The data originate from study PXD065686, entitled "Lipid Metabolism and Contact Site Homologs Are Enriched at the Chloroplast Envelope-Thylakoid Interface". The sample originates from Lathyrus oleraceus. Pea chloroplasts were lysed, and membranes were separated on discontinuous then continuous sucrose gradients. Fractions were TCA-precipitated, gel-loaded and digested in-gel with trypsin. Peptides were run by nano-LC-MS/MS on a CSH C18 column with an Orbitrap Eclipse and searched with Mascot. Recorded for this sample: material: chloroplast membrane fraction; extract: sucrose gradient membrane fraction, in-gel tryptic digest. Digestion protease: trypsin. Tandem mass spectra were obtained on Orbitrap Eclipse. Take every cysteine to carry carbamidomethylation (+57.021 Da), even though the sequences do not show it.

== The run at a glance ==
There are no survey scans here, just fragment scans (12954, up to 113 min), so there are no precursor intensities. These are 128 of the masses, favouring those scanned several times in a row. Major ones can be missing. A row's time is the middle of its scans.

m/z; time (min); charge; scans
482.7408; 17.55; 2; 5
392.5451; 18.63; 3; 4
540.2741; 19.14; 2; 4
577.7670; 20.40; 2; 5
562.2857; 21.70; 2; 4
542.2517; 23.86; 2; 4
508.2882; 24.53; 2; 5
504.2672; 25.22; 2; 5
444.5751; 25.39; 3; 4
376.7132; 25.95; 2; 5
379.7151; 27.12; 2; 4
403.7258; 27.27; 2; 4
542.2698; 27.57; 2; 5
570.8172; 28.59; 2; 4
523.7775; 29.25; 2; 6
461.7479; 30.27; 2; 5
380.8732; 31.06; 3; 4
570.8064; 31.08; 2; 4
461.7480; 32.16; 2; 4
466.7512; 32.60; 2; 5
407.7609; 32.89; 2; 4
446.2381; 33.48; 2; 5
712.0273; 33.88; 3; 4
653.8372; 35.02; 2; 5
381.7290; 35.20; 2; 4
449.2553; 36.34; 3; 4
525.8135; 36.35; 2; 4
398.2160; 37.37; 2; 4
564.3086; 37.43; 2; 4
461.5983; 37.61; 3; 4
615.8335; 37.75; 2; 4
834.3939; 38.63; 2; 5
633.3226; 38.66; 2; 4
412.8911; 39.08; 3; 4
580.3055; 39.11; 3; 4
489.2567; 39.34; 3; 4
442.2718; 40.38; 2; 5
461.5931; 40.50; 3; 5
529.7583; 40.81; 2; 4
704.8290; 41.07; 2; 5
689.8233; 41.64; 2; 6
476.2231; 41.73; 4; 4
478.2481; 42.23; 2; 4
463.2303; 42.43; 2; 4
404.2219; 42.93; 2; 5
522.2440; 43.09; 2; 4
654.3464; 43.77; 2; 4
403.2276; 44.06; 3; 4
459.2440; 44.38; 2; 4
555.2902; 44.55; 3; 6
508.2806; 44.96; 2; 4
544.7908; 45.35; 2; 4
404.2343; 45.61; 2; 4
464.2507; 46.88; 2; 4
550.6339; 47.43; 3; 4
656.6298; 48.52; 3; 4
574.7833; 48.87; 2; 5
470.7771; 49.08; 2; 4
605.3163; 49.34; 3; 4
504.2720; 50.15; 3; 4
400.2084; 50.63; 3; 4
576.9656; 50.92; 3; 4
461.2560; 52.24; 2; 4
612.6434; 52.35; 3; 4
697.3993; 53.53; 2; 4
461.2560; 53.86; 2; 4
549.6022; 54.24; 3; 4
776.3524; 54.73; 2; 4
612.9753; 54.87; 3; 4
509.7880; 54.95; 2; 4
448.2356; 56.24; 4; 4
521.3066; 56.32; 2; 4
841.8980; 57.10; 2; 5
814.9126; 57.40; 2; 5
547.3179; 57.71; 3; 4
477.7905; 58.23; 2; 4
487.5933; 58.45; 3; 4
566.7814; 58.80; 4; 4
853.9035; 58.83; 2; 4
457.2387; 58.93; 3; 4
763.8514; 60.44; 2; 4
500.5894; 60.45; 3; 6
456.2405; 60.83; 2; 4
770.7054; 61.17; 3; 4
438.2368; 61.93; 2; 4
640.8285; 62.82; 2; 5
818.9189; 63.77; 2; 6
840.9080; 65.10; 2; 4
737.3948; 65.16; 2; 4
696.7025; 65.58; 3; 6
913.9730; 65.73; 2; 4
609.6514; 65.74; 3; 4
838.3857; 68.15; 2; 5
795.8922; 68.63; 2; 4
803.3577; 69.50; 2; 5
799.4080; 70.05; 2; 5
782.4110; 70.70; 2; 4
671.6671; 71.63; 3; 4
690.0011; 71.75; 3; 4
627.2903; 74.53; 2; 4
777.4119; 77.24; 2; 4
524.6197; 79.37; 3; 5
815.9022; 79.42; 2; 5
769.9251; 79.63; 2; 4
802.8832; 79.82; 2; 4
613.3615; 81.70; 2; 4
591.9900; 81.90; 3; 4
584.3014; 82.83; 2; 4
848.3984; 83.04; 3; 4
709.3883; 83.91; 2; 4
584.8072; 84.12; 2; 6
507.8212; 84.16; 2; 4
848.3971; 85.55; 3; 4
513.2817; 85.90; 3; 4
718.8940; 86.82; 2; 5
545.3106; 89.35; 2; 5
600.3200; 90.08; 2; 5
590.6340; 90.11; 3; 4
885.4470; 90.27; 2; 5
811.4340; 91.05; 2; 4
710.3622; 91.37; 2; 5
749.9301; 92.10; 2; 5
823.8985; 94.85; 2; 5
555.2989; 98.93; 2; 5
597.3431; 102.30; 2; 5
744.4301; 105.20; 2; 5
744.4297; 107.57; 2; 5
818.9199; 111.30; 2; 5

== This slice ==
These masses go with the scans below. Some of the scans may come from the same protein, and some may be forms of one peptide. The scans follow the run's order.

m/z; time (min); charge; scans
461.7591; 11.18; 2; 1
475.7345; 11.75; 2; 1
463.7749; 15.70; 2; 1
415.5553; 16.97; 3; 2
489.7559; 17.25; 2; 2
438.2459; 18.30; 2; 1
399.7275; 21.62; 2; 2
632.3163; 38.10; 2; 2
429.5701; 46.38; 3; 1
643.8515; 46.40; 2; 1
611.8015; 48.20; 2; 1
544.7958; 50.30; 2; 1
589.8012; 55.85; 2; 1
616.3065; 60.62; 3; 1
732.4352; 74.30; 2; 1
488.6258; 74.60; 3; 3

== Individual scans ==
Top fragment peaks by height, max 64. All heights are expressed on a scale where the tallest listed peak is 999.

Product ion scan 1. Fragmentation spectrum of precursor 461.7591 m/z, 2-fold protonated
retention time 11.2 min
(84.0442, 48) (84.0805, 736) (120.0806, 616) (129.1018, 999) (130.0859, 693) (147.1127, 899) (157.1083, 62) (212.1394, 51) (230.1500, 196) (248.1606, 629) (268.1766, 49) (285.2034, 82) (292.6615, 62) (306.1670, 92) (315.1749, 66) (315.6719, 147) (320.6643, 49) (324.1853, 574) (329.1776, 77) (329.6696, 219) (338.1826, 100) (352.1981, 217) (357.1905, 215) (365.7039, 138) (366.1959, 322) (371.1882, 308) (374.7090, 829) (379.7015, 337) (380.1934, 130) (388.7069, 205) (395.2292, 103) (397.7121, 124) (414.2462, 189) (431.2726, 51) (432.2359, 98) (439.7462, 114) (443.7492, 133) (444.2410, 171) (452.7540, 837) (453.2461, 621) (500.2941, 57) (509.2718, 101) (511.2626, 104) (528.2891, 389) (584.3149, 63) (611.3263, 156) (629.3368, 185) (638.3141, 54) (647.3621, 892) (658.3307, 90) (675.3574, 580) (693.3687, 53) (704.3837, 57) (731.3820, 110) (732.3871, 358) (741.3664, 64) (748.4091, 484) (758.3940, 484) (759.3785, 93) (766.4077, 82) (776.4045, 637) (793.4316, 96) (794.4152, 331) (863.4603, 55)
Matched peaks: {"84.0442": "immonium E-18", "84.0805": "immonium K-17", "120.0806": "immonium F", "129.1018": "y1-18", "130.0859": "y1-17", "147.1127": "y1", "230.1500": "y2-18", "248.1606": "y2", "268.1766": "b2-17", "285.2034": "b2", "329.1776": "b5-18^2", "329.6696": "b5-17^2", "338.1826": "b5^2", "379.7015": "b6-18^2", "380.1934": "b6-17^2", "388.7069": "b6^2", "395.2292": "y3", "414.2462": "b3", "452.7540": "parent-18^2", "453.2461": "parent-17^2", "500.2941": "a4", "509.2718": "y4", "511.2626": "b4-17", "528.2891": "b4", "638.3141": "y5", "647.3621": "a5", "658.3307": "b5-17", "675.3574": "b5", "748.4091": "a6", "758.3940": "b6-18", "759.3785": "b6-17", "766.4077": "y6", "776.4045": "b6"}
Leading candidate: RKENFTK
Confidence: very strong
From: Protein RETICULATA-RELATED 4 (KIW84_074924, A0A9D5A168)

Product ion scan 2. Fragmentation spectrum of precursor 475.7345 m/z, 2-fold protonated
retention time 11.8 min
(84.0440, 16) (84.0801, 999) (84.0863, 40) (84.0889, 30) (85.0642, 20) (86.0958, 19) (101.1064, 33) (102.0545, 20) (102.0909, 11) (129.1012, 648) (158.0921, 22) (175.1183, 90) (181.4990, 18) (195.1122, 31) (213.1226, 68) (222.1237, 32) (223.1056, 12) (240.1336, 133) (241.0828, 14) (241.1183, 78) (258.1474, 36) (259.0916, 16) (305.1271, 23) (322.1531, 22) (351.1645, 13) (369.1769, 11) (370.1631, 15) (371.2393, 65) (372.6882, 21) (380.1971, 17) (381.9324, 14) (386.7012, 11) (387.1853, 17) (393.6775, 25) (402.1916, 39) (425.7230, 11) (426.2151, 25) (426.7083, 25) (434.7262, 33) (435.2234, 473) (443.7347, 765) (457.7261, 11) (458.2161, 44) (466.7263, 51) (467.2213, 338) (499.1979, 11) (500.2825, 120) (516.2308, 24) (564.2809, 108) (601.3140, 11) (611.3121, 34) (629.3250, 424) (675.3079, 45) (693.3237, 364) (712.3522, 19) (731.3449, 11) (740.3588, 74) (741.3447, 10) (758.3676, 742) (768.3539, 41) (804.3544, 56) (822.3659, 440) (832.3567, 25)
Matched peaks: {"84.0440": "immonium E-18", "84.0801": "immonium K-17", "86.0958": "immonium L/I", "101.1064": "a1", "102.0545": "immonium E", "158.0921": "y1-17", "175.1183": "y1", "240.1336": "b2-18", "241.1183": "b2-17", "258.1474": "b2", "305.1271": "y2-17", "322.1531": "y2", "369.1769": "b3-18", "370.1631": "b3-17", "371.2393": "y3-64", "387.1853": "b3", "443.7347": "parent-64^2", "466.7263": "parent-18^2", "467.2213": "parent-17^2", "499.1979": "b4-17", "500.2825": "y4-64", "516.2308": "b4", "564.2809": "y4", "611.3121": "b5-18", "629.3250": "b5", "675.3079": "y5-18", "693.3237": "y5", "712.3522": "b6-64", "758.3676": "y6-64", "804.3544": "y6-18", "822.3659": "y6"}
Leading candidate: KEEELM[Oxidation]R
Confidence: very strong
From: Uncharacterized protein (KIW84_064008, A0A9D4WBJ9)

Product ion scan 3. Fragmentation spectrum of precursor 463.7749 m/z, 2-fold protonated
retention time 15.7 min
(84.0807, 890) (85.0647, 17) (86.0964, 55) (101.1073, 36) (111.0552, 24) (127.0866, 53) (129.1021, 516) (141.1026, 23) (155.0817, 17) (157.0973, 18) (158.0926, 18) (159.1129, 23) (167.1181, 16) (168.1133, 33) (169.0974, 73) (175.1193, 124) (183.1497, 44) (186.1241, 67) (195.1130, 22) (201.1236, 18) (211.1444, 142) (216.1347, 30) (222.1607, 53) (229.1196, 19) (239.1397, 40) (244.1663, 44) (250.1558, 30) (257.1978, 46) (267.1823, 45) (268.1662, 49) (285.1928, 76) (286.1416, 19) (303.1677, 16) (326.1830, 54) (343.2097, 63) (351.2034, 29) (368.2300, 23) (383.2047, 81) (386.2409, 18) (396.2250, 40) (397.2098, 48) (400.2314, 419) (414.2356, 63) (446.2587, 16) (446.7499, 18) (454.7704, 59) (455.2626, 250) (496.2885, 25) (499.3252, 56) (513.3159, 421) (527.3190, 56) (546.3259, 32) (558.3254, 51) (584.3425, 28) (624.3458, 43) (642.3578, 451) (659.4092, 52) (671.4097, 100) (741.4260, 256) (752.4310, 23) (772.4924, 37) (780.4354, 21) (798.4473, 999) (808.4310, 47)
Matched peaks: {"84.0807": "immonium K-17", "86.0964": "immonium L/I", "101.1073": "a1", "127.0866": "internal GP-28", "129.1021": "internal GV-28", "155.0817": "internal GP", "157.0973": "internal GV", "158.0926": "y1-17", "168.1133": "b2-18", "169.0974": "b2-17", "175.1193": "y1", "186.1241": "b2", "201.1236": "internal VE-28", "229.1196": "internal VE", "257.1978": "a3", "267.1823": "b3-18", "268.1662": "b3-17", "285.1928": "b3", "286.1416": "internal GVE", "326.1830": "y3-17", "343.2097": "y3", "383.2047": "y4-17", "386.2409": "a4", "396.2250": "b4-18", "397.2098": "b4-17", "400.2314": "y4", "414.2356": "b4", "454.7704": "parent-18^2", "455.2626": "parent-17^2", "496.2885": "y5-17", "499.3252": "a5", "513.3159": "y5", "527.3190": "b5", "584.3425": "b6", "624.3458": "y6-18", "642.3578": "y6", "741.4260": "y7", "752.4310": "b8", "780.4354": "y8-18", "798.4473": "y8"}
Leading candidate: KGVEIGPAR
Confidence: very strong
From: Outer envelope protein 80 (KIW84_057916, A0A9D4X4X6)

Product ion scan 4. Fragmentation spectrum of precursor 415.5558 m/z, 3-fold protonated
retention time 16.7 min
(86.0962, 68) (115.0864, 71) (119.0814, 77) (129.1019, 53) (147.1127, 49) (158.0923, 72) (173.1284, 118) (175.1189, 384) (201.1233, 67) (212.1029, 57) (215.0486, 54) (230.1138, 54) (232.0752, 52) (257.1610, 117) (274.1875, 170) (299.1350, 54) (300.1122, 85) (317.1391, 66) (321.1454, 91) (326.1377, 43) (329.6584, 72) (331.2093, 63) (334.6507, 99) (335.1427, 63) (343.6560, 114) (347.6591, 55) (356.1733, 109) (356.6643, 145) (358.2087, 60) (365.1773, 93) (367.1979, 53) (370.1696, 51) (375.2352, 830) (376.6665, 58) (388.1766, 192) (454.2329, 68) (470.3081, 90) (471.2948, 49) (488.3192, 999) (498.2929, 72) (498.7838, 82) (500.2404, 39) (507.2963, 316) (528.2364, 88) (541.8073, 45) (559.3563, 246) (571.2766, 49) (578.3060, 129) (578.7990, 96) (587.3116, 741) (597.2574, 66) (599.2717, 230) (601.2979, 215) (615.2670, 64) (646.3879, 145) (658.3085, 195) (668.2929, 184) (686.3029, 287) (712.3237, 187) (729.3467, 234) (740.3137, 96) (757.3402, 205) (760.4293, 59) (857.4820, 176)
Matched peaks: {"86.0962": "immonium L/I", "158.0923": "y1-17", "173.1284": "internal TV-28", "175.1189": "y1", "201.1233": "internal TV", "212.1029": "internal PN", "232.0752": "b2", "257.1610": "y2-17", "274.1875": "y2", "299.1350": "internal PNS", "317.1391": "internal CR", "334.6507": "b6-18^2", "335.1427": "b6-17^2", "343.6560": "b6^2", "358.2087": "y3-17", "370.1696": "b3-18", "375.2352": "y3", "388.1766": "b3", "470.3081": "y4-18", "471.2948": "y4-17", "488.3192": "y4", "498.2929": "y9-18^2", "498.7838": "y9-17^2", "507.2963": "y9^2", "528.2364": "internal CRPN", "559.3563": "y5", "571.2766": "a5", "578.3060": "y10-18^2", "578.7990": "y10-17^2", "587.3116": "y10^2", "599.2717": "b5", "646.3879": "y6", "658.3085": "a6", "668.2929": "b6-18", "686.3029": "b6", "729.3467": "a7", "740.3137": "b7-17", "757.3402": "b7", "760.4293": "y7", "857.4820": "y8"}
Leading candidate: ACRPNSALTVR
Confidence: very strong
From: Outer envelope protein 80 (KIW84_057916, A0A9D4X4X6)

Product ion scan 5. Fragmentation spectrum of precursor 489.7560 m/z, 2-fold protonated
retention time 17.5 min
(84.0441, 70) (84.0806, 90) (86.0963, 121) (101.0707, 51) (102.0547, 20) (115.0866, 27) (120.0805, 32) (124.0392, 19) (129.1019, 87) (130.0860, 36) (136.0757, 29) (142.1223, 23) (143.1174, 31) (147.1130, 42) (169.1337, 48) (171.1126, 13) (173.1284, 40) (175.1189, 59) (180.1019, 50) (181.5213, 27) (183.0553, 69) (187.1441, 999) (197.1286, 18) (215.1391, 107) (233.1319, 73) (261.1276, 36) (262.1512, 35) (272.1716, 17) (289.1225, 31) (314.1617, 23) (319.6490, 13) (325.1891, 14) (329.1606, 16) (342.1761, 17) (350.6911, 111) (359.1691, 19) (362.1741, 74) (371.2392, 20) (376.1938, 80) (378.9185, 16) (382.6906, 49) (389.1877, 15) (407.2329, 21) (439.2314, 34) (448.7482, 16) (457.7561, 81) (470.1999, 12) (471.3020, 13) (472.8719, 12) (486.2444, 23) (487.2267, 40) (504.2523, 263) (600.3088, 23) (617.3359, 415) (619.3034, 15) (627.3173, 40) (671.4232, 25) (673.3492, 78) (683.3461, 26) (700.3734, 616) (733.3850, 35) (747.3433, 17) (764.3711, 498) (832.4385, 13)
Matched peaks: {"84.0441": "immonium Q-17", "86.0963": "immonium L/I", "101.0707": "immonium Q", "175.1189": "y1", "187.1441": "a2", "197.1286": "b2-18", "215.1391": "b2", "233.1319": "internal IM[Oxidation]-28", "261.1276": "internal IM[Oxidation]", "262.1512": "y2", "350.6911": "y6-64^2", "359.1691": "y3-17", "362.1741": "b3", "376.1938": "y3", "382.6906": "y6^2", "389.1877": "internal M[Oxidation]IQ", "407.2329": "y7-64^2", "439.2314": "y7^2", "457.7561": "parent-64^2", "486.2444": "y4-18", "487.2267": "y4-17", "504.2523": "y4", "600.3088": "y5-17", "617.3359": "y5", "700.3734": "y6-64", "747.3433": "y6-17", "764.3711": "y6"}
Leading candidate: TIM[Oxidation]IQNSR
Confidence: very strong
From: Outer envelope protein 80 (KIW84_057916, A0A9D4X4X6)

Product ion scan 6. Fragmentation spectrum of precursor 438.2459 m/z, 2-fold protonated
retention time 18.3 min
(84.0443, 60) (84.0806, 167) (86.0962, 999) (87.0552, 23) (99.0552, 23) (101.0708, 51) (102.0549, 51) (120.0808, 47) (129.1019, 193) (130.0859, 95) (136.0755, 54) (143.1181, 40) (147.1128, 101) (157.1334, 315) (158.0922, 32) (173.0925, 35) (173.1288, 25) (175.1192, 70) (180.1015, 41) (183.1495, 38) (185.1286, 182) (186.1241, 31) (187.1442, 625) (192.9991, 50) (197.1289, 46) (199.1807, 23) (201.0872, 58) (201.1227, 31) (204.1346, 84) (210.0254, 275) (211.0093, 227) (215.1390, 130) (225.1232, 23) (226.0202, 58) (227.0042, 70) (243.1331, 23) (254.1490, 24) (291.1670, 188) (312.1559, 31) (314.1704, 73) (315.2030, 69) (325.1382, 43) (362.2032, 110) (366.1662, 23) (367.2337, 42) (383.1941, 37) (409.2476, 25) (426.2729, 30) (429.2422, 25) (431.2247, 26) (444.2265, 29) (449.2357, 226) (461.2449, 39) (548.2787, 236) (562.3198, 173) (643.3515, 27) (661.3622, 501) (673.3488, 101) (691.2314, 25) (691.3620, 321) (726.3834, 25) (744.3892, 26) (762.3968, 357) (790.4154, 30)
Matched peaks: {"84.0443": "immonium E-18", "84.0806": "immonium K-17", "86.0962": "immonium L/I", "102.0549": "immonium E", "129.1019": "y1-18", "130.0859": "y1-17", "147.1128": "y1", "157.1334": "a2", "173.0925": "y4-17^2", "173.1288": "internal LS-28", "185.1286": "b2", "186.1241": "y2-18", "201.0872": "internal AE", "201.1227": "internal LS", "204.1346": "y2", "215.1390": "internal EL-28", "225.1232": "y5^2", "243.1331": "internal EL", "291.1670": "y3", "314.1704": "b3", "362.2032": "y4", "409.2476": "b4-18", "429.2422": "parent-18^2", "431.2247": "y5-18", "449.2357": "y5", "562.3198": "y6", "673.3488": "y7-18", "691.3620": "y7", "744.3892": "y8-18", "762.3968": "y8"}
Leading candidate: IAELSASGK
Confidence: very strong
From: RNA helicase (KIW84_010368, A0A9D4YJW1)

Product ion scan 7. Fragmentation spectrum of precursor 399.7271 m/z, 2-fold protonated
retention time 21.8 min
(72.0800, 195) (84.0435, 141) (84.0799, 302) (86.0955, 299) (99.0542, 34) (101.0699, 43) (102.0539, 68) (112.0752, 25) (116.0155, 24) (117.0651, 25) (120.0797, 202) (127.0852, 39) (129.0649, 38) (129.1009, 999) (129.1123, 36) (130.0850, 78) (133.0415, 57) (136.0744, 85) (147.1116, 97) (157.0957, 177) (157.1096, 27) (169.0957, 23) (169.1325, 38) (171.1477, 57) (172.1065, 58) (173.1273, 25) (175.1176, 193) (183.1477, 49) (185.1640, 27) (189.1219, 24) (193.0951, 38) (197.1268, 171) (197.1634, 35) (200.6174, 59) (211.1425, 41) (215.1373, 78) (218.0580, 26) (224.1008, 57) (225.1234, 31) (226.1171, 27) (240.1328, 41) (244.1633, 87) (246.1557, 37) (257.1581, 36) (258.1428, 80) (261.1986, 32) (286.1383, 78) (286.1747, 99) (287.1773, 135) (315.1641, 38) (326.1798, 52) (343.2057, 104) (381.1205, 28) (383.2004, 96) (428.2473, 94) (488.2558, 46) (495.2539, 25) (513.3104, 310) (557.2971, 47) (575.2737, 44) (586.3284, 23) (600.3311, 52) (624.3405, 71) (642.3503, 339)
Compared with scan 3, the neutral mass is about 128.10 Da lighter. Recurring here: that scan's y1, y3, y5 and y6. Moved by the same mass: that scan's b3 to 157.0957 (b2 here), b4 to 286.1383 (b3 here).
Matched peaks: {"72.0800": "immonium V", "84.0435": "immonium E-18", "86.0955": "immonium L/I", "102.0539": "immonium E", "129.1009": "a2", "129.1123": "immonium R", "157.0957": "b2", "169.0957": "internal PA", "175.1176": "y1", "200.6174": "y4^2", "226.1171": "internal GPA", "246.1557": "y2", "257.1581": "y5^2", "258.1428": "a3", "286.1383": "b3", "326.1798": "y3-17", "343.2057": "y3", "383.2004": "y4-17", "513.3104": "y5", "642.3503": "y6"}
Leading candidate: GVEIGPAR
Confidence: very strong
From: Outer envelope protein 80 (KIW84_057916, A0A9D4X4X6)

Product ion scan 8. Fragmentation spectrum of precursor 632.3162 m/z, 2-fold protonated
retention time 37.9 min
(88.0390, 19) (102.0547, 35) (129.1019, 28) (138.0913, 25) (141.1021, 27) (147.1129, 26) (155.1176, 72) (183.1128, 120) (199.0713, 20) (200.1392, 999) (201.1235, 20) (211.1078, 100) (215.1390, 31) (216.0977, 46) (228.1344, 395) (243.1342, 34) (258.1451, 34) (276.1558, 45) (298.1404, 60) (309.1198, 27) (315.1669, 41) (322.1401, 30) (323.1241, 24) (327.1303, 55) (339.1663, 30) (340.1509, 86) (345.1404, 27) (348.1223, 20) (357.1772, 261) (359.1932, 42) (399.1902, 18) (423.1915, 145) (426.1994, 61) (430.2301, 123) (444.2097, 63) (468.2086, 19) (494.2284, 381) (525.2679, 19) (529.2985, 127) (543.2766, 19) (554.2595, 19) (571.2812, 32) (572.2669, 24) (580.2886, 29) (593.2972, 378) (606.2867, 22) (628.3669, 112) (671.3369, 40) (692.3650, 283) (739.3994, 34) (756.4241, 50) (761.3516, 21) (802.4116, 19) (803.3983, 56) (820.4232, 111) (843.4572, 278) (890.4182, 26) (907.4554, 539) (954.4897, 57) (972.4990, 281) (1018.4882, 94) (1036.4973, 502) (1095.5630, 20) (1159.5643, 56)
Matched peaks: {"102.0547": "immonium E", "129.1019": "y1-18", "147.1129": "y1", "200.1392": "a2", "211.1078": "b2-17", "215.1390": "internal LE-28", "216.0977": "internal SQ", "228.1344": "b2", "243.1342": "internal LE", "258.1451": "y2-18", "276.1558": "y2", "315.1669": "internal SQV", "327.1303": "internal ESQ-18", "339.1663": "b3-18", "340.1509": "b3-17", "345.1404": "internal ESQ", "348.1223": "internal AM[Oxidation]E", "357.1772": "b3", "359.1932": "y3-64", "423.1915": "y3", "426.1994": "b4-18", "430.2301": "y4-64", "444.2097": "b4", "494.2284": "y4", "529.2985": "y5-64", "554.2595": "b5-18", "572.2669": "b5", "593.2972": "y5", "628.3669": "y6-64", "671.3369": "b6", "692.3650": "y6", "756.4241": "y7-64", "802.4116": "y7-18", "803.3983": "y7-17", "820.4232": "y7", "843.4572": "y8-64", "907.4554": "y8", "972.4990": "y9-64", "1018.4882": "y9-18", "1036.4973": "y9"}
Leading candidate: NLESQVVAM[Oxidation]EK
Confidence: very strong
From: Uncharacterized protein (KIW84_064008, A0A9D4WBJ9)

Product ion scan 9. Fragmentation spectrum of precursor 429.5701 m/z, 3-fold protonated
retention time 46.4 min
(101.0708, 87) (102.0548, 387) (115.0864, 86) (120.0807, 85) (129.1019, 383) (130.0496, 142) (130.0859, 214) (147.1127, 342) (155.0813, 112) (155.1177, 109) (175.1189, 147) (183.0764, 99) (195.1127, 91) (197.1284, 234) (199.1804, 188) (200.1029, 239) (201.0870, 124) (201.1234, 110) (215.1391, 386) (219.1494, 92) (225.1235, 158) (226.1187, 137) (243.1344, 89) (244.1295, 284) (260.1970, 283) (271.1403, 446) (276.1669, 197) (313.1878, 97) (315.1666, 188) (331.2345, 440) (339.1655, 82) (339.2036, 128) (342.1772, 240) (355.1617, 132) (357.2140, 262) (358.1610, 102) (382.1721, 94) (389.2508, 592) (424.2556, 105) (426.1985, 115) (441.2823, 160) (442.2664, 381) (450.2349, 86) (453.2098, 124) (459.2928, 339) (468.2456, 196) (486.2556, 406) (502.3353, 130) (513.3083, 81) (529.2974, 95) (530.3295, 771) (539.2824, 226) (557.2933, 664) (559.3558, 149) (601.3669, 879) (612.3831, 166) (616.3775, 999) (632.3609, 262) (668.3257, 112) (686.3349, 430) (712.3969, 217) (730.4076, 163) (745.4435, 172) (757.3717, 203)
Matched peaks: {"101.0708": "immonium Q", "102.0548": "immonium E", "129.1019": "y1-18", "130.0859": "y1-17", "147.1127": "y1", "183.0764": "internal EA-18", "200.1029": "internal AQ", "201.0870": "internal EA", "215.1391": "internal LE-28", "225.1235": "internal LE-18", "226.1187": "b2-18", "243.1344": "internal LE", "244.1295": "b2", "260.1970": "y2", "271.1403": "internal AAQ", "313.1878": "internal QAL", "331.2345": "y3", "339.2036": "b3-18", "342.1772": "internal AAQA", "357.2140": "b3", "358.1610": "internal DLE", "441.2823": "y4-18", "442.2664": "y4-17", "459.2928": "y4", "468.2456": "b4-18", "486.2556": "b4", "513.3083": "y5-17", "529.2974": "a5", "530.3295": "y5", "539.2824": "b5-18", "557.2933": "b5", "601.3669": "y6", "668.3257": "b6-18", "686.3349": "b6", "712.3969": "y7-18", "730.4076": "y7", "757.3717": "b7"}
Leading candidate: KDLEAEAAQALK
Confidence: very strong
From: Outer envelope protein 80 (KIW84_057916, A0A9D4X4X6)

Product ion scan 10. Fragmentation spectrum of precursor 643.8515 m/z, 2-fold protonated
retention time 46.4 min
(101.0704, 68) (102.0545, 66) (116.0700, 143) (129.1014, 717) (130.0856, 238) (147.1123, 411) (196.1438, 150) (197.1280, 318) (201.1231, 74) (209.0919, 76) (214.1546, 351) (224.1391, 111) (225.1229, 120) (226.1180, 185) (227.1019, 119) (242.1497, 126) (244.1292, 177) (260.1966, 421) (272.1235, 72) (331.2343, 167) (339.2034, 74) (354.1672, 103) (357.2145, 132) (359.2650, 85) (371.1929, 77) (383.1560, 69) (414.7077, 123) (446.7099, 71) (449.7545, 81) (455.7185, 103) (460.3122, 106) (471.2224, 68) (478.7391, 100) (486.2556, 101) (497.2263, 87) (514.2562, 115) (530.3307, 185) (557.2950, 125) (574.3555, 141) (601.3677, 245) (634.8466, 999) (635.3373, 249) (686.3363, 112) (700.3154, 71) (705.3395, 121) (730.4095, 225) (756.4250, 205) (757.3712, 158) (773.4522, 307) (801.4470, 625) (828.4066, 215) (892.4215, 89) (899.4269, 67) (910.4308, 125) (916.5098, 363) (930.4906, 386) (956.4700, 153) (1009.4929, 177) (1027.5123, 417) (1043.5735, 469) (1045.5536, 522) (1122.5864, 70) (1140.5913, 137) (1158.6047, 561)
Same neutral mass as scan 9, at another charge and at about the same time. Shared peaks include scan 9's b6, b7, y1, y2, y3, y5, y6 and y7.
Matched peaks: {"101.0704": "immonium Q", "102.0545": "immonium E", "129.1014": "y1-18", "130.0856": "y1-17", "147.1123": "y1", "226.1180": "b2-18", "227.1019": "b2-17", "244.1292": "b2", "260.1966": "y2", "272.1235": "internal AEA", "331.2343": "y3", "339.2034": "b3-18", "357.2145": "b3", "414.7077": "b8^2", "478.7391": "b9^2", "486.2556": "b4", "514.2562": "b10^2", "530.3307": "y5", "557.2950": "b5", "601.3677": "y6", "634.8466": "parent-18^2", "635.3373": "parent-17^2", "686.3363": "b6", "730.4095": "y7", "757.3712": "b7", "801.4470": "y8", "828.4066": "b8", "930.4906": "y9", "956.4700": "b9", "1009.4929": "b10-18", "1027.5123": "b10", "1043.5735": "y10", "1122.5864": "b11-18", "1140.5913": "b11", "1158.6047": "y11"}
Leading candidate: KDLEAEAAQALK
Confidence: very strong
From: Outer envelope protein 80 (KIW84_057916, A0A9D4X4X6)

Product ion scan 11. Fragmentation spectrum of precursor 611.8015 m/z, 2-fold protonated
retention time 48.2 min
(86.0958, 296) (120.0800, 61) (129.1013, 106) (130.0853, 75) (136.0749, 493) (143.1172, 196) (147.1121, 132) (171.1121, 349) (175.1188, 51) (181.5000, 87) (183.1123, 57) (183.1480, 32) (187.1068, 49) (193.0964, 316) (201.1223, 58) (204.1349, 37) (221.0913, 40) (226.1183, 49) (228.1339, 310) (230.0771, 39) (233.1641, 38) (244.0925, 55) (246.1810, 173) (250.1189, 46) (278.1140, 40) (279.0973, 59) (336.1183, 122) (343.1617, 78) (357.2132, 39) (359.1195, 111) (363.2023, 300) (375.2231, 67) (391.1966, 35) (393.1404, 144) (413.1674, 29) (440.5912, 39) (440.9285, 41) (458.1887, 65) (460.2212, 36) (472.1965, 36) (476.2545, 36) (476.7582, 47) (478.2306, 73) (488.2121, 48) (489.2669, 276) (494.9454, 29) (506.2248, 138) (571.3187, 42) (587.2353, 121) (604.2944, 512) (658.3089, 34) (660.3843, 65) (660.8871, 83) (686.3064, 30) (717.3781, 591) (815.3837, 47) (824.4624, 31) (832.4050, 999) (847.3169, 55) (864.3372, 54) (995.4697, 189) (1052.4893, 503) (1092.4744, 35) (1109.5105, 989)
Matched peaks: {"86.0958": "immonium L/I", "129.1013": "y1-18", "130.0853": "y1-17", "136.0749": "immonium Y", "143.1172": "a2", "147.1121": "y1", "171.1121": "b2", "193.0964": "internal GY-28", "221.0913": "internal GY", "228.1339": "b3", "230.0771": "internal DN", "244.0925": "internal NE", "246.1810": "y2", "278.1140": "internal GGY", "279.0973": "internal YD", "336.1183": "internal GYD", "343.1617": "internal IDN", "357.2132": "y3-18", "359.1195": "internal DNE", "363.2023": "a4", "375.2231": "y3", "391.1966": "b4", "393.1404": "internal GGYD", "458.1887": "internal DIDN", "478.2306": "a5", "488.2121": "b5-18", "489.2669": "y4", "506.2248": "b5", "604.2944": "y5", "717.3781": "y6", "815.3837": "y7-17", "832.4050": "y7", "995.4697": "y8", "1052.4893": "y9", "1092.4744": "y10-17", "1109.5105": "y10"}
Leading candidate: LGGYDIDNEVK
Confidence: very strong
From: VDE lipocalin domain-containing protein (KIW84_071368, A0A9D4VIM2)

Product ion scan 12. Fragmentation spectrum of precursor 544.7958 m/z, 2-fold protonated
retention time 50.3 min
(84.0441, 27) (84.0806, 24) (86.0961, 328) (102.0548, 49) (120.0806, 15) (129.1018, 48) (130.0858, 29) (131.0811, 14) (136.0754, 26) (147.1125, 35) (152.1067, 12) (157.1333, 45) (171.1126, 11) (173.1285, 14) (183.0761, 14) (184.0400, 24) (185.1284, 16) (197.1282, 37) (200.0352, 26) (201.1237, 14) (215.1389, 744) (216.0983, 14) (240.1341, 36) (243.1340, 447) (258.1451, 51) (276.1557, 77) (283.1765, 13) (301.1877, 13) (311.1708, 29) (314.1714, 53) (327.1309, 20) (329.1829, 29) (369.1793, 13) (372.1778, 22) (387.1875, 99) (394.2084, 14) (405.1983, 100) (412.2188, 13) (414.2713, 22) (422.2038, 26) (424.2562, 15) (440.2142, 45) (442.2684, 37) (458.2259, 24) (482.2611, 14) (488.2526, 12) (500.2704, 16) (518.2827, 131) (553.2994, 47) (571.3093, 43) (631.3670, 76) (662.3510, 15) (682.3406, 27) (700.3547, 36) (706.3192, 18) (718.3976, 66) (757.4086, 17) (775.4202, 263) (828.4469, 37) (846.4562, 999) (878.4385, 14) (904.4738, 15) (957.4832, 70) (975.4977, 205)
Matched peaks: {"84.0441": "immonium E-18", "84.0806": "immonium K-17", "86.0961": "immonium L/I", "102.0548": "immonium E", "129.1018": "y1-18", "130.0858": "y1-17", "147.1125": "y1", "173.1285": "internal SL-28", "201.1237": "internal SL", "215.1389": "a2", "216.0983": "internal AGS", "243.1340": "b2", "258.1451": "y2-18", "276.1557": "y2", "314.1714": "b3", "329.1829": "internal AGSL", "372.1778": "internal LEE", "387.1875": "y3-18", "405.1983": "y3", "440.2142": "b5-18", "458.2259": "b5", "488.2526": "y9^2", "500.2704": "y4-18", "518.2827": "y4", "553.2994": "b6-18", "571.3093": "b6", "631.3670": "y5", "718.3976": "y6", "757.4086": "y7-18", "775.4202": "y7", "828.4469": "y8-18", "846.4562": "y8", "957.4832": "y9-18", "975.4977": "y9"}
Leading candidate: LEAGSLLEEK
Confidence: very strong
From: Uncharacterized protein (KIW84_064008, A0A9D4WBJ9)

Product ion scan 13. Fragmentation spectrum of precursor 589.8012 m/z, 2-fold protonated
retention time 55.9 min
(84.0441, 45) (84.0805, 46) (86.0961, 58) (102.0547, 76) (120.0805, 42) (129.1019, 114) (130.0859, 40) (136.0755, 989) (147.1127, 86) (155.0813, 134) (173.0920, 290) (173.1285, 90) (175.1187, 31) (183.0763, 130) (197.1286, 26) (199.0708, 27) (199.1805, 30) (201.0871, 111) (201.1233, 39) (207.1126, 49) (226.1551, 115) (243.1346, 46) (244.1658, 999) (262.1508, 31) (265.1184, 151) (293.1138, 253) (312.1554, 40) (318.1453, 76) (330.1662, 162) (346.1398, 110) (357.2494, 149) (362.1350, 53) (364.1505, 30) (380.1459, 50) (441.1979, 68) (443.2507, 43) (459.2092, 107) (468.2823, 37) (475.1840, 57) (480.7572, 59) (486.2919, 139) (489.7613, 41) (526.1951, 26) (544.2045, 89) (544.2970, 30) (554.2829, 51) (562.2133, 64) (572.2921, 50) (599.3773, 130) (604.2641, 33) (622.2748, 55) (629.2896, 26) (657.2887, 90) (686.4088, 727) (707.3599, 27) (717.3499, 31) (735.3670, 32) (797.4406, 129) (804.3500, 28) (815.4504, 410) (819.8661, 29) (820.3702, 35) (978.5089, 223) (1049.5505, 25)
Matched peaks: {"84.0441": "immonium E-18", "84.0805": "immonium K-17", "86.0961": "immonium L/I", "102.0547": "a1", "129.1019": "y1-18", "130.0859": "y1-17", "136.0755": "immonium Y", "147.1127": "y1", "173.0920": "a2", "173.1285": "internal SI-28", "183.0763": "b2-18", "201.0871": "b2", "201.1233": "internal SI", "226.1551": "y2-18", "243.1346": "internal IE", "244.1658": "y2", "265.1184": "internal YE-28", "293.1138": "internal YE", "312.1554": "internal ESI-18", "330.1662": "internal ESI", "346.1398": "b3-18", "357.2494": "y3", "362.1350": "internal YES-18", "364.1505": "b3", "380.1459": "internal YES", "443.2507": "internal SIEI", "459.2092": "internal ESIE", "468.2823": "y4-18", "475.1840": "b4-18", "480.7572": "y8-18^2", "486.2919": "y4", "489.7613": "y8^2", "562.2133": "b5-18", "599.3773": "y5", "686.4088": "y6", "797.4406": "y7-18", "815.4504": "y7", "978.5089": "y8", "1049.5505": "y9"}
Leading candidate: EAYESIEIPK
Confidence: very strong
From: ATP synthase subunit d, mitochondrial (KIW84_065019, A0A9D4WDD3)

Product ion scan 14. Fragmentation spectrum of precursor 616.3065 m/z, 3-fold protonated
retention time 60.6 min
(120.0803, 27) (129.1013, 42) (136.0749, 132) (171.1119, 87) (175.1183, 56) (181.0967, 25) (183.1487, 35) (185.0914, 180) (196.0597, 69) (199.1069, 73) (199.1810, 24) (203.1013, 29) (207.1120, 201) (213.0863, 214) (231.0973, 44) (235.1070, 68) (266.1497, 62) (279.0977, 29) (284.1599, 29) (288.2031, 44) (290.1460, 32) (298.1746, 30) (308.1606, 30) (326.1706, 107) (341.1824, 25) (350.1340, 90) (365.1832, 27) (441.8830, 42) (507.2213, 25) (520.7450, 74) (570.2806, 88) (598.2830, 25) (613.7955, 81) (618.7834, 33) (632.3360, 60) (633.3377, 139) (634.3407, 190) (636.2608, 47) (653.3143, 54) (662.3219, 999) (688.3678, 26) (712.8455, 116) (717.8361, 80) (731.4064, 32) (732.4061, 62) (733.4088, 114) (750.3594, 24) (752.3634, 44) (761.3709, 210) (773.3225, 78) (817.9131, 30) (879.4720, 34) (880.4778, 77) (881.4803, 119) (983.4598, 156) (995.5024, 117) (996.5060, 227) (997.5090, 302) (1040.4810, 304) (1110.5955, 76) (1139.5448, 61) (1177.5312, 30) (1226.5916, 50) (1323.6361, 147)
Matched peaks: {"129.1013": "y1-18", "171.1119": "internal PT-28", "181.0967": "internal PT-18", "185.0914": "a2", "199.1069": "internal PT", "213.0863": "b2", "266.1497": "internal PSV-18", "284.1599": "internal PSV", "298.1746": "a3", "308.1606": "b3-18", "326.1706": "b3", "341.1824": "internal PSVG", "507.2213": "y4", "520.7450": "y9^2", "570.2806": "y10^2", "613.7955": "y11^2", "636.2608": "y5", "653.3143": "y12-18^2", "662.3219": "y12^2", "712.8455": "y13^2", "752.3634": "y14-18^2", "761.3709": "y14^2", "773.3225": "y6", "817.9131": "y15^2", "983.4598": "y8", "1040.4810": "y9", "1139.5448": "y10", "1226.5916": "y11", "1323.6361": "y12"}
Leading candidate: DPIPTPSVGPLHEECAK
Confidence: very strong
From: Protein TRIGALACTOSYLDIACYLGLYCEROL 2 (KIW84_020685, A0A9D5B2Y1)

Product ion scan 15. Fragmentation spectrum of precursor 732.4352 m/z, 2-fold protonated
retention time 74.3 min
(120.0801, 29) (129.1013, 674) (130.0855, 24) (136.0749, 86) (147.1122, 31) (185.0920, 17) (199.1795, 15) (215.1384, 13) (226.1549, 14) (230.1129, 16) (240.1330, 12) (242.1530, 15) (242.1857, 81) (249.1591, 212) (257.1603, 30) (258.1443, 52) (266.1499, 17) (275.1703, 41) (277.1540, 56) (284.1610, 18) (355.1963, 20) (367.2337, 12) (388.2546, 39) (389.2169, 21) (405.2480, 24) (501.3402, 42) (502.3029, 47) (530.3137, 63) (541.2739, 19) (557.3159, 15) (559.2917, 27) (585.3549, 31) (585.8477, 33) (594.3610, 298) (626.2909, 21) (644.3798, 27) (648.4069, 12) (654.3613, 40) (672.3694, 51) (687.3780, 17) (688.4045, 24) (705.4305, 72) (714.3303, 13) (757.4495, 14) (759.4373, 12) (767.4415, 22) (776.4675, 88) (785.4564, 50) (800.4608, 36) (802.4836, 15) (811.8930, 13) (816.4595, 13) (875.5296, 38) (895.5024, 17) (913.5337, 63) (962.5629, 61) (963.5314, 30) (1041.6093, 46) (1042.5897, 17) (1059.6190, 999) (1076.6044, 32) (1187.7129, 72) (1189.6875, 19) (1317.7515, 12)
Matched peaks: {"120.0801": "immonium F", "129.1013": "y1-18", "130.0855": "y1-17", "136.0749": "immonium Y", "147.1122": "y1", "185.0920": "internal PS", "226.1549": "internal KP", "242.1857": "internal LK", "249.1591": "a2", "257.1603": "y2-18", "258.1443": "y2-17", "266.1499": "internal PSV-18", "275.1703": "y2", "277.1540": "b2", "284.1610": "internal PSV", "355.1963": "internal PSVA", "388.2546": "y3", "389.2169": "internal AGFL", "405.2480": "b3", "501.3402": "y4", "502.3029": "b4", "530.3137": "y10^2", "585.3549": "y11-18^2", "585.8477": "y11-17^2", "594.3610": "y11^2", "648.4069": "y5", "688.4045": "b6", "705.4305": "y6", "759.4373": "b7", "776.4675": "y7", "816.4595": "b8", "875.5296": "y8", "962.5629": "y9", "963.5314": "b9", "1041.6093": "y10-18", "1042.5897": "y10-17", "1059.6190": "y10", "1076.6044": "b10", "1187.7129": "y11", "1189.6875": "b11", "1317.7515": "b12"}
Leading candidate: YLKPSVAGFLLQK
Confidence: very strong
From: Phosphoglycerate kinase (KIW84_010283, A0A9D5B9J8)

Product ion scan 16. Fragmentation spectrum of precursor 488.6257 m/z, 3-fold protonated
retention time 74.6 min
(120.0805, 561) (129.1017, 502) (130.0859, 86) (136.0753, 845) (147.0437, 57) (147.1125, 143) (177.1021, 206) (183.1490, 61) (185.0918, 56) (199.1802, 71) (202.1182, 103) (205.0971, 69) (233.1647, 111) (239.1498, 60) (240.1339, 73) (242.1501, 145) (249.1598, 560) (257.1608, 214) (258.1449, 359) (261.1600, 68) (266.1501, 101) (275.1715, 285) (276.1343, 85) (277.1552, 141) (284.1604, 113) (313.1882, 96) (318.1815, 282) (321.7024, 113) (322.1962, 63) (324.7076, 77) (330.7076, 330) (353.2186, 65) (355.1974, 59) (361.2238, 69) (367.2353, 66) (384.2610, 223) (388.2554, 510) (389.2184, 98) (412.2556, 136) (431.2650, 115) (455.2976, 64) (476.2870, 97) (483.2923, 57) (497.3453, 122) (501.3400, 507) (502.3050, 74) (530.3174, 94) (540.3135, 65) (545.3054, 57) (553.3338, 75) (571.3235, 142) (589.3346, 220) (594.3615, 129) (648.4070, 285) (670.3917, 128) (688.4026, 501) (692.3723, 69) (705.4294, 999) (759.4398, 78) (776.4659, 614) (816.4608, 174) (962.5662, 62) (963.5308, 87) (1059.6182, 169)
Same neutral mass as scan 15, in a different charge state and at about the same time. The peaks in common include scan 15's y4, y5, y6, y7, y9, y10, y10^2 and y11^2.
Matched peaks: {"120.0805": "immonium F", "129.1017": "y1-18", "130.0859": "y1-17", "136.0753": "immonium Y", "147.1125": "y1", "177.1021": "internal GF-28", "185.0918": "internal PS", "205.0971": "internal GF", "233.1647": "internal FL-28", "242.1501": "internal LQ", "249.1598": "a2", "257.1608": "y2-18", "258.1449": "y2-17", "261.1600": "internal FL", "266.1501": "internal PSV-18", "275.1715": "y2", "276.1343": "internal AGF", "277.1552": "b2", "284.1604": "internal PSV", "313.1882": "internal KPS", "318.1815": "internal GFL", "324.7076": "y5^2", "353.2186": "y6^2", "355.1974": "internal PSVA", "388.2554": "y3", "389.2184": "internal AGFL", "412.2556": "internal KPSV", "431.2650": "internal GFLL", "501.3400": "y4", "502.3050": "b4", "530.3174": "y10^2", "571.3235": "b5-18", "589.3346": "b5", "594.3615": "y11^2", "648.4070": "y5", "670.3917": "b6-18", "688.4026": "b6", "705.4294": "y6", "759.4398": "b7", "776.4659": "y7", "816.4608": "b8", "962.5662": "y9", "963.5308": "b9", "1059.6182": "y10"}
Leading candidate: YLKPSVAGFLLQK
Confidence: very strong
From: Phosphoglycerate kinase (KIW84_010283, A0A9D5B9J8)

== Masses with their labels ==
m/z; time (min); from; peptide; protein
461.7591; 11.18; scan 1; RKENFTK; Protein RETICULATA-RELATED 4 (A0A9D5A168)
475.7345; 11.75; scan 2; KEEELM[Oxidation]R; Uncharacterized protein (A0A9D4WBJ9)
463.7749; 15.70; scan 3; KGVEIGPAR; Outer envelope protein 80 (A0A9D4X4X6)
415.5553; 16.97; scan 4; ACRPNSALTVR; Outer envelope protein 80 (A0A9D4X4X6)
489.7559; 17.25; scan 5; TIM[Oxidation]IQNSR; Outer envelope protein 80 (A0A9D4X4X6)
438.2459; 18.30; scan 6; IAELSASGK; RNA helicase (A0A9D4YJW1)
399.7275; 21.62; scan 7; GVEIGPAR; Outer envelope protein 80 (A0A9D4X4X6)
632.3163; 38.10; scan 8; NLESQVVAM[Oxidation]EK; Uncharacterized protein (A0A9D4WBJ9)
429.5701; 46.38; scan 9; KDLEAEAAQALK; Outer envelope protein 80 (A0A9D4X4X6)
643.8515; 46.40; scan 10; KDLEAEAAQALK; Outer envelope protein 80 (A0A9D4X4X6)
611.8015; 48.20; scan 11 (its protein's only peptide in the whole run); LGGYDIDNEVK; VDE lipocalin domain-containing protein (A0A9D4VIM2) (rests on one peptide)
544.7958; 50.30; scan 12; LEAGSLLEEK; Uncharacterized protein (A0A9D4WBJ9)
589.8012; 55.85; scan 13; EAYESIEIPK; ATP synthase subunit d, mitochondrial (A0A9D4WDD3)
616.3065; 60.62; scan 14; DPIPTPSVGPLHEECAK; Protein TRIGALACTOSYLDIACYLGLYCEROL 2 (A0A9D5B2Y1)
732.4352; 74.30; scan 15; YLKPSVAGFLLQK; Phosphoglycerate kinase (A0A9D5B9J8)
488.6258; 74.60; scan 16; YLKPSVAGFLLQK; Phosphoglycerate kinase (A0A9D5B9J8)

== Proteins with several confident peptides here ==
- Scans 2, 8 and 12: 3 peptides of Uncharacterized protein (KIW84_064008, A0A9D4WBJ9). These scans cover residues 140-149, 224-230 and 431-441 of its 686 residues.
- Scans 3, 4, 5, 7, 9 and 10: 5 peptides of Outer envelope protein 80 (KIW84_057916, A0A9D4X4X6). These scans cover residues 149-171, 437-444 and 565-573 of its 700 residues.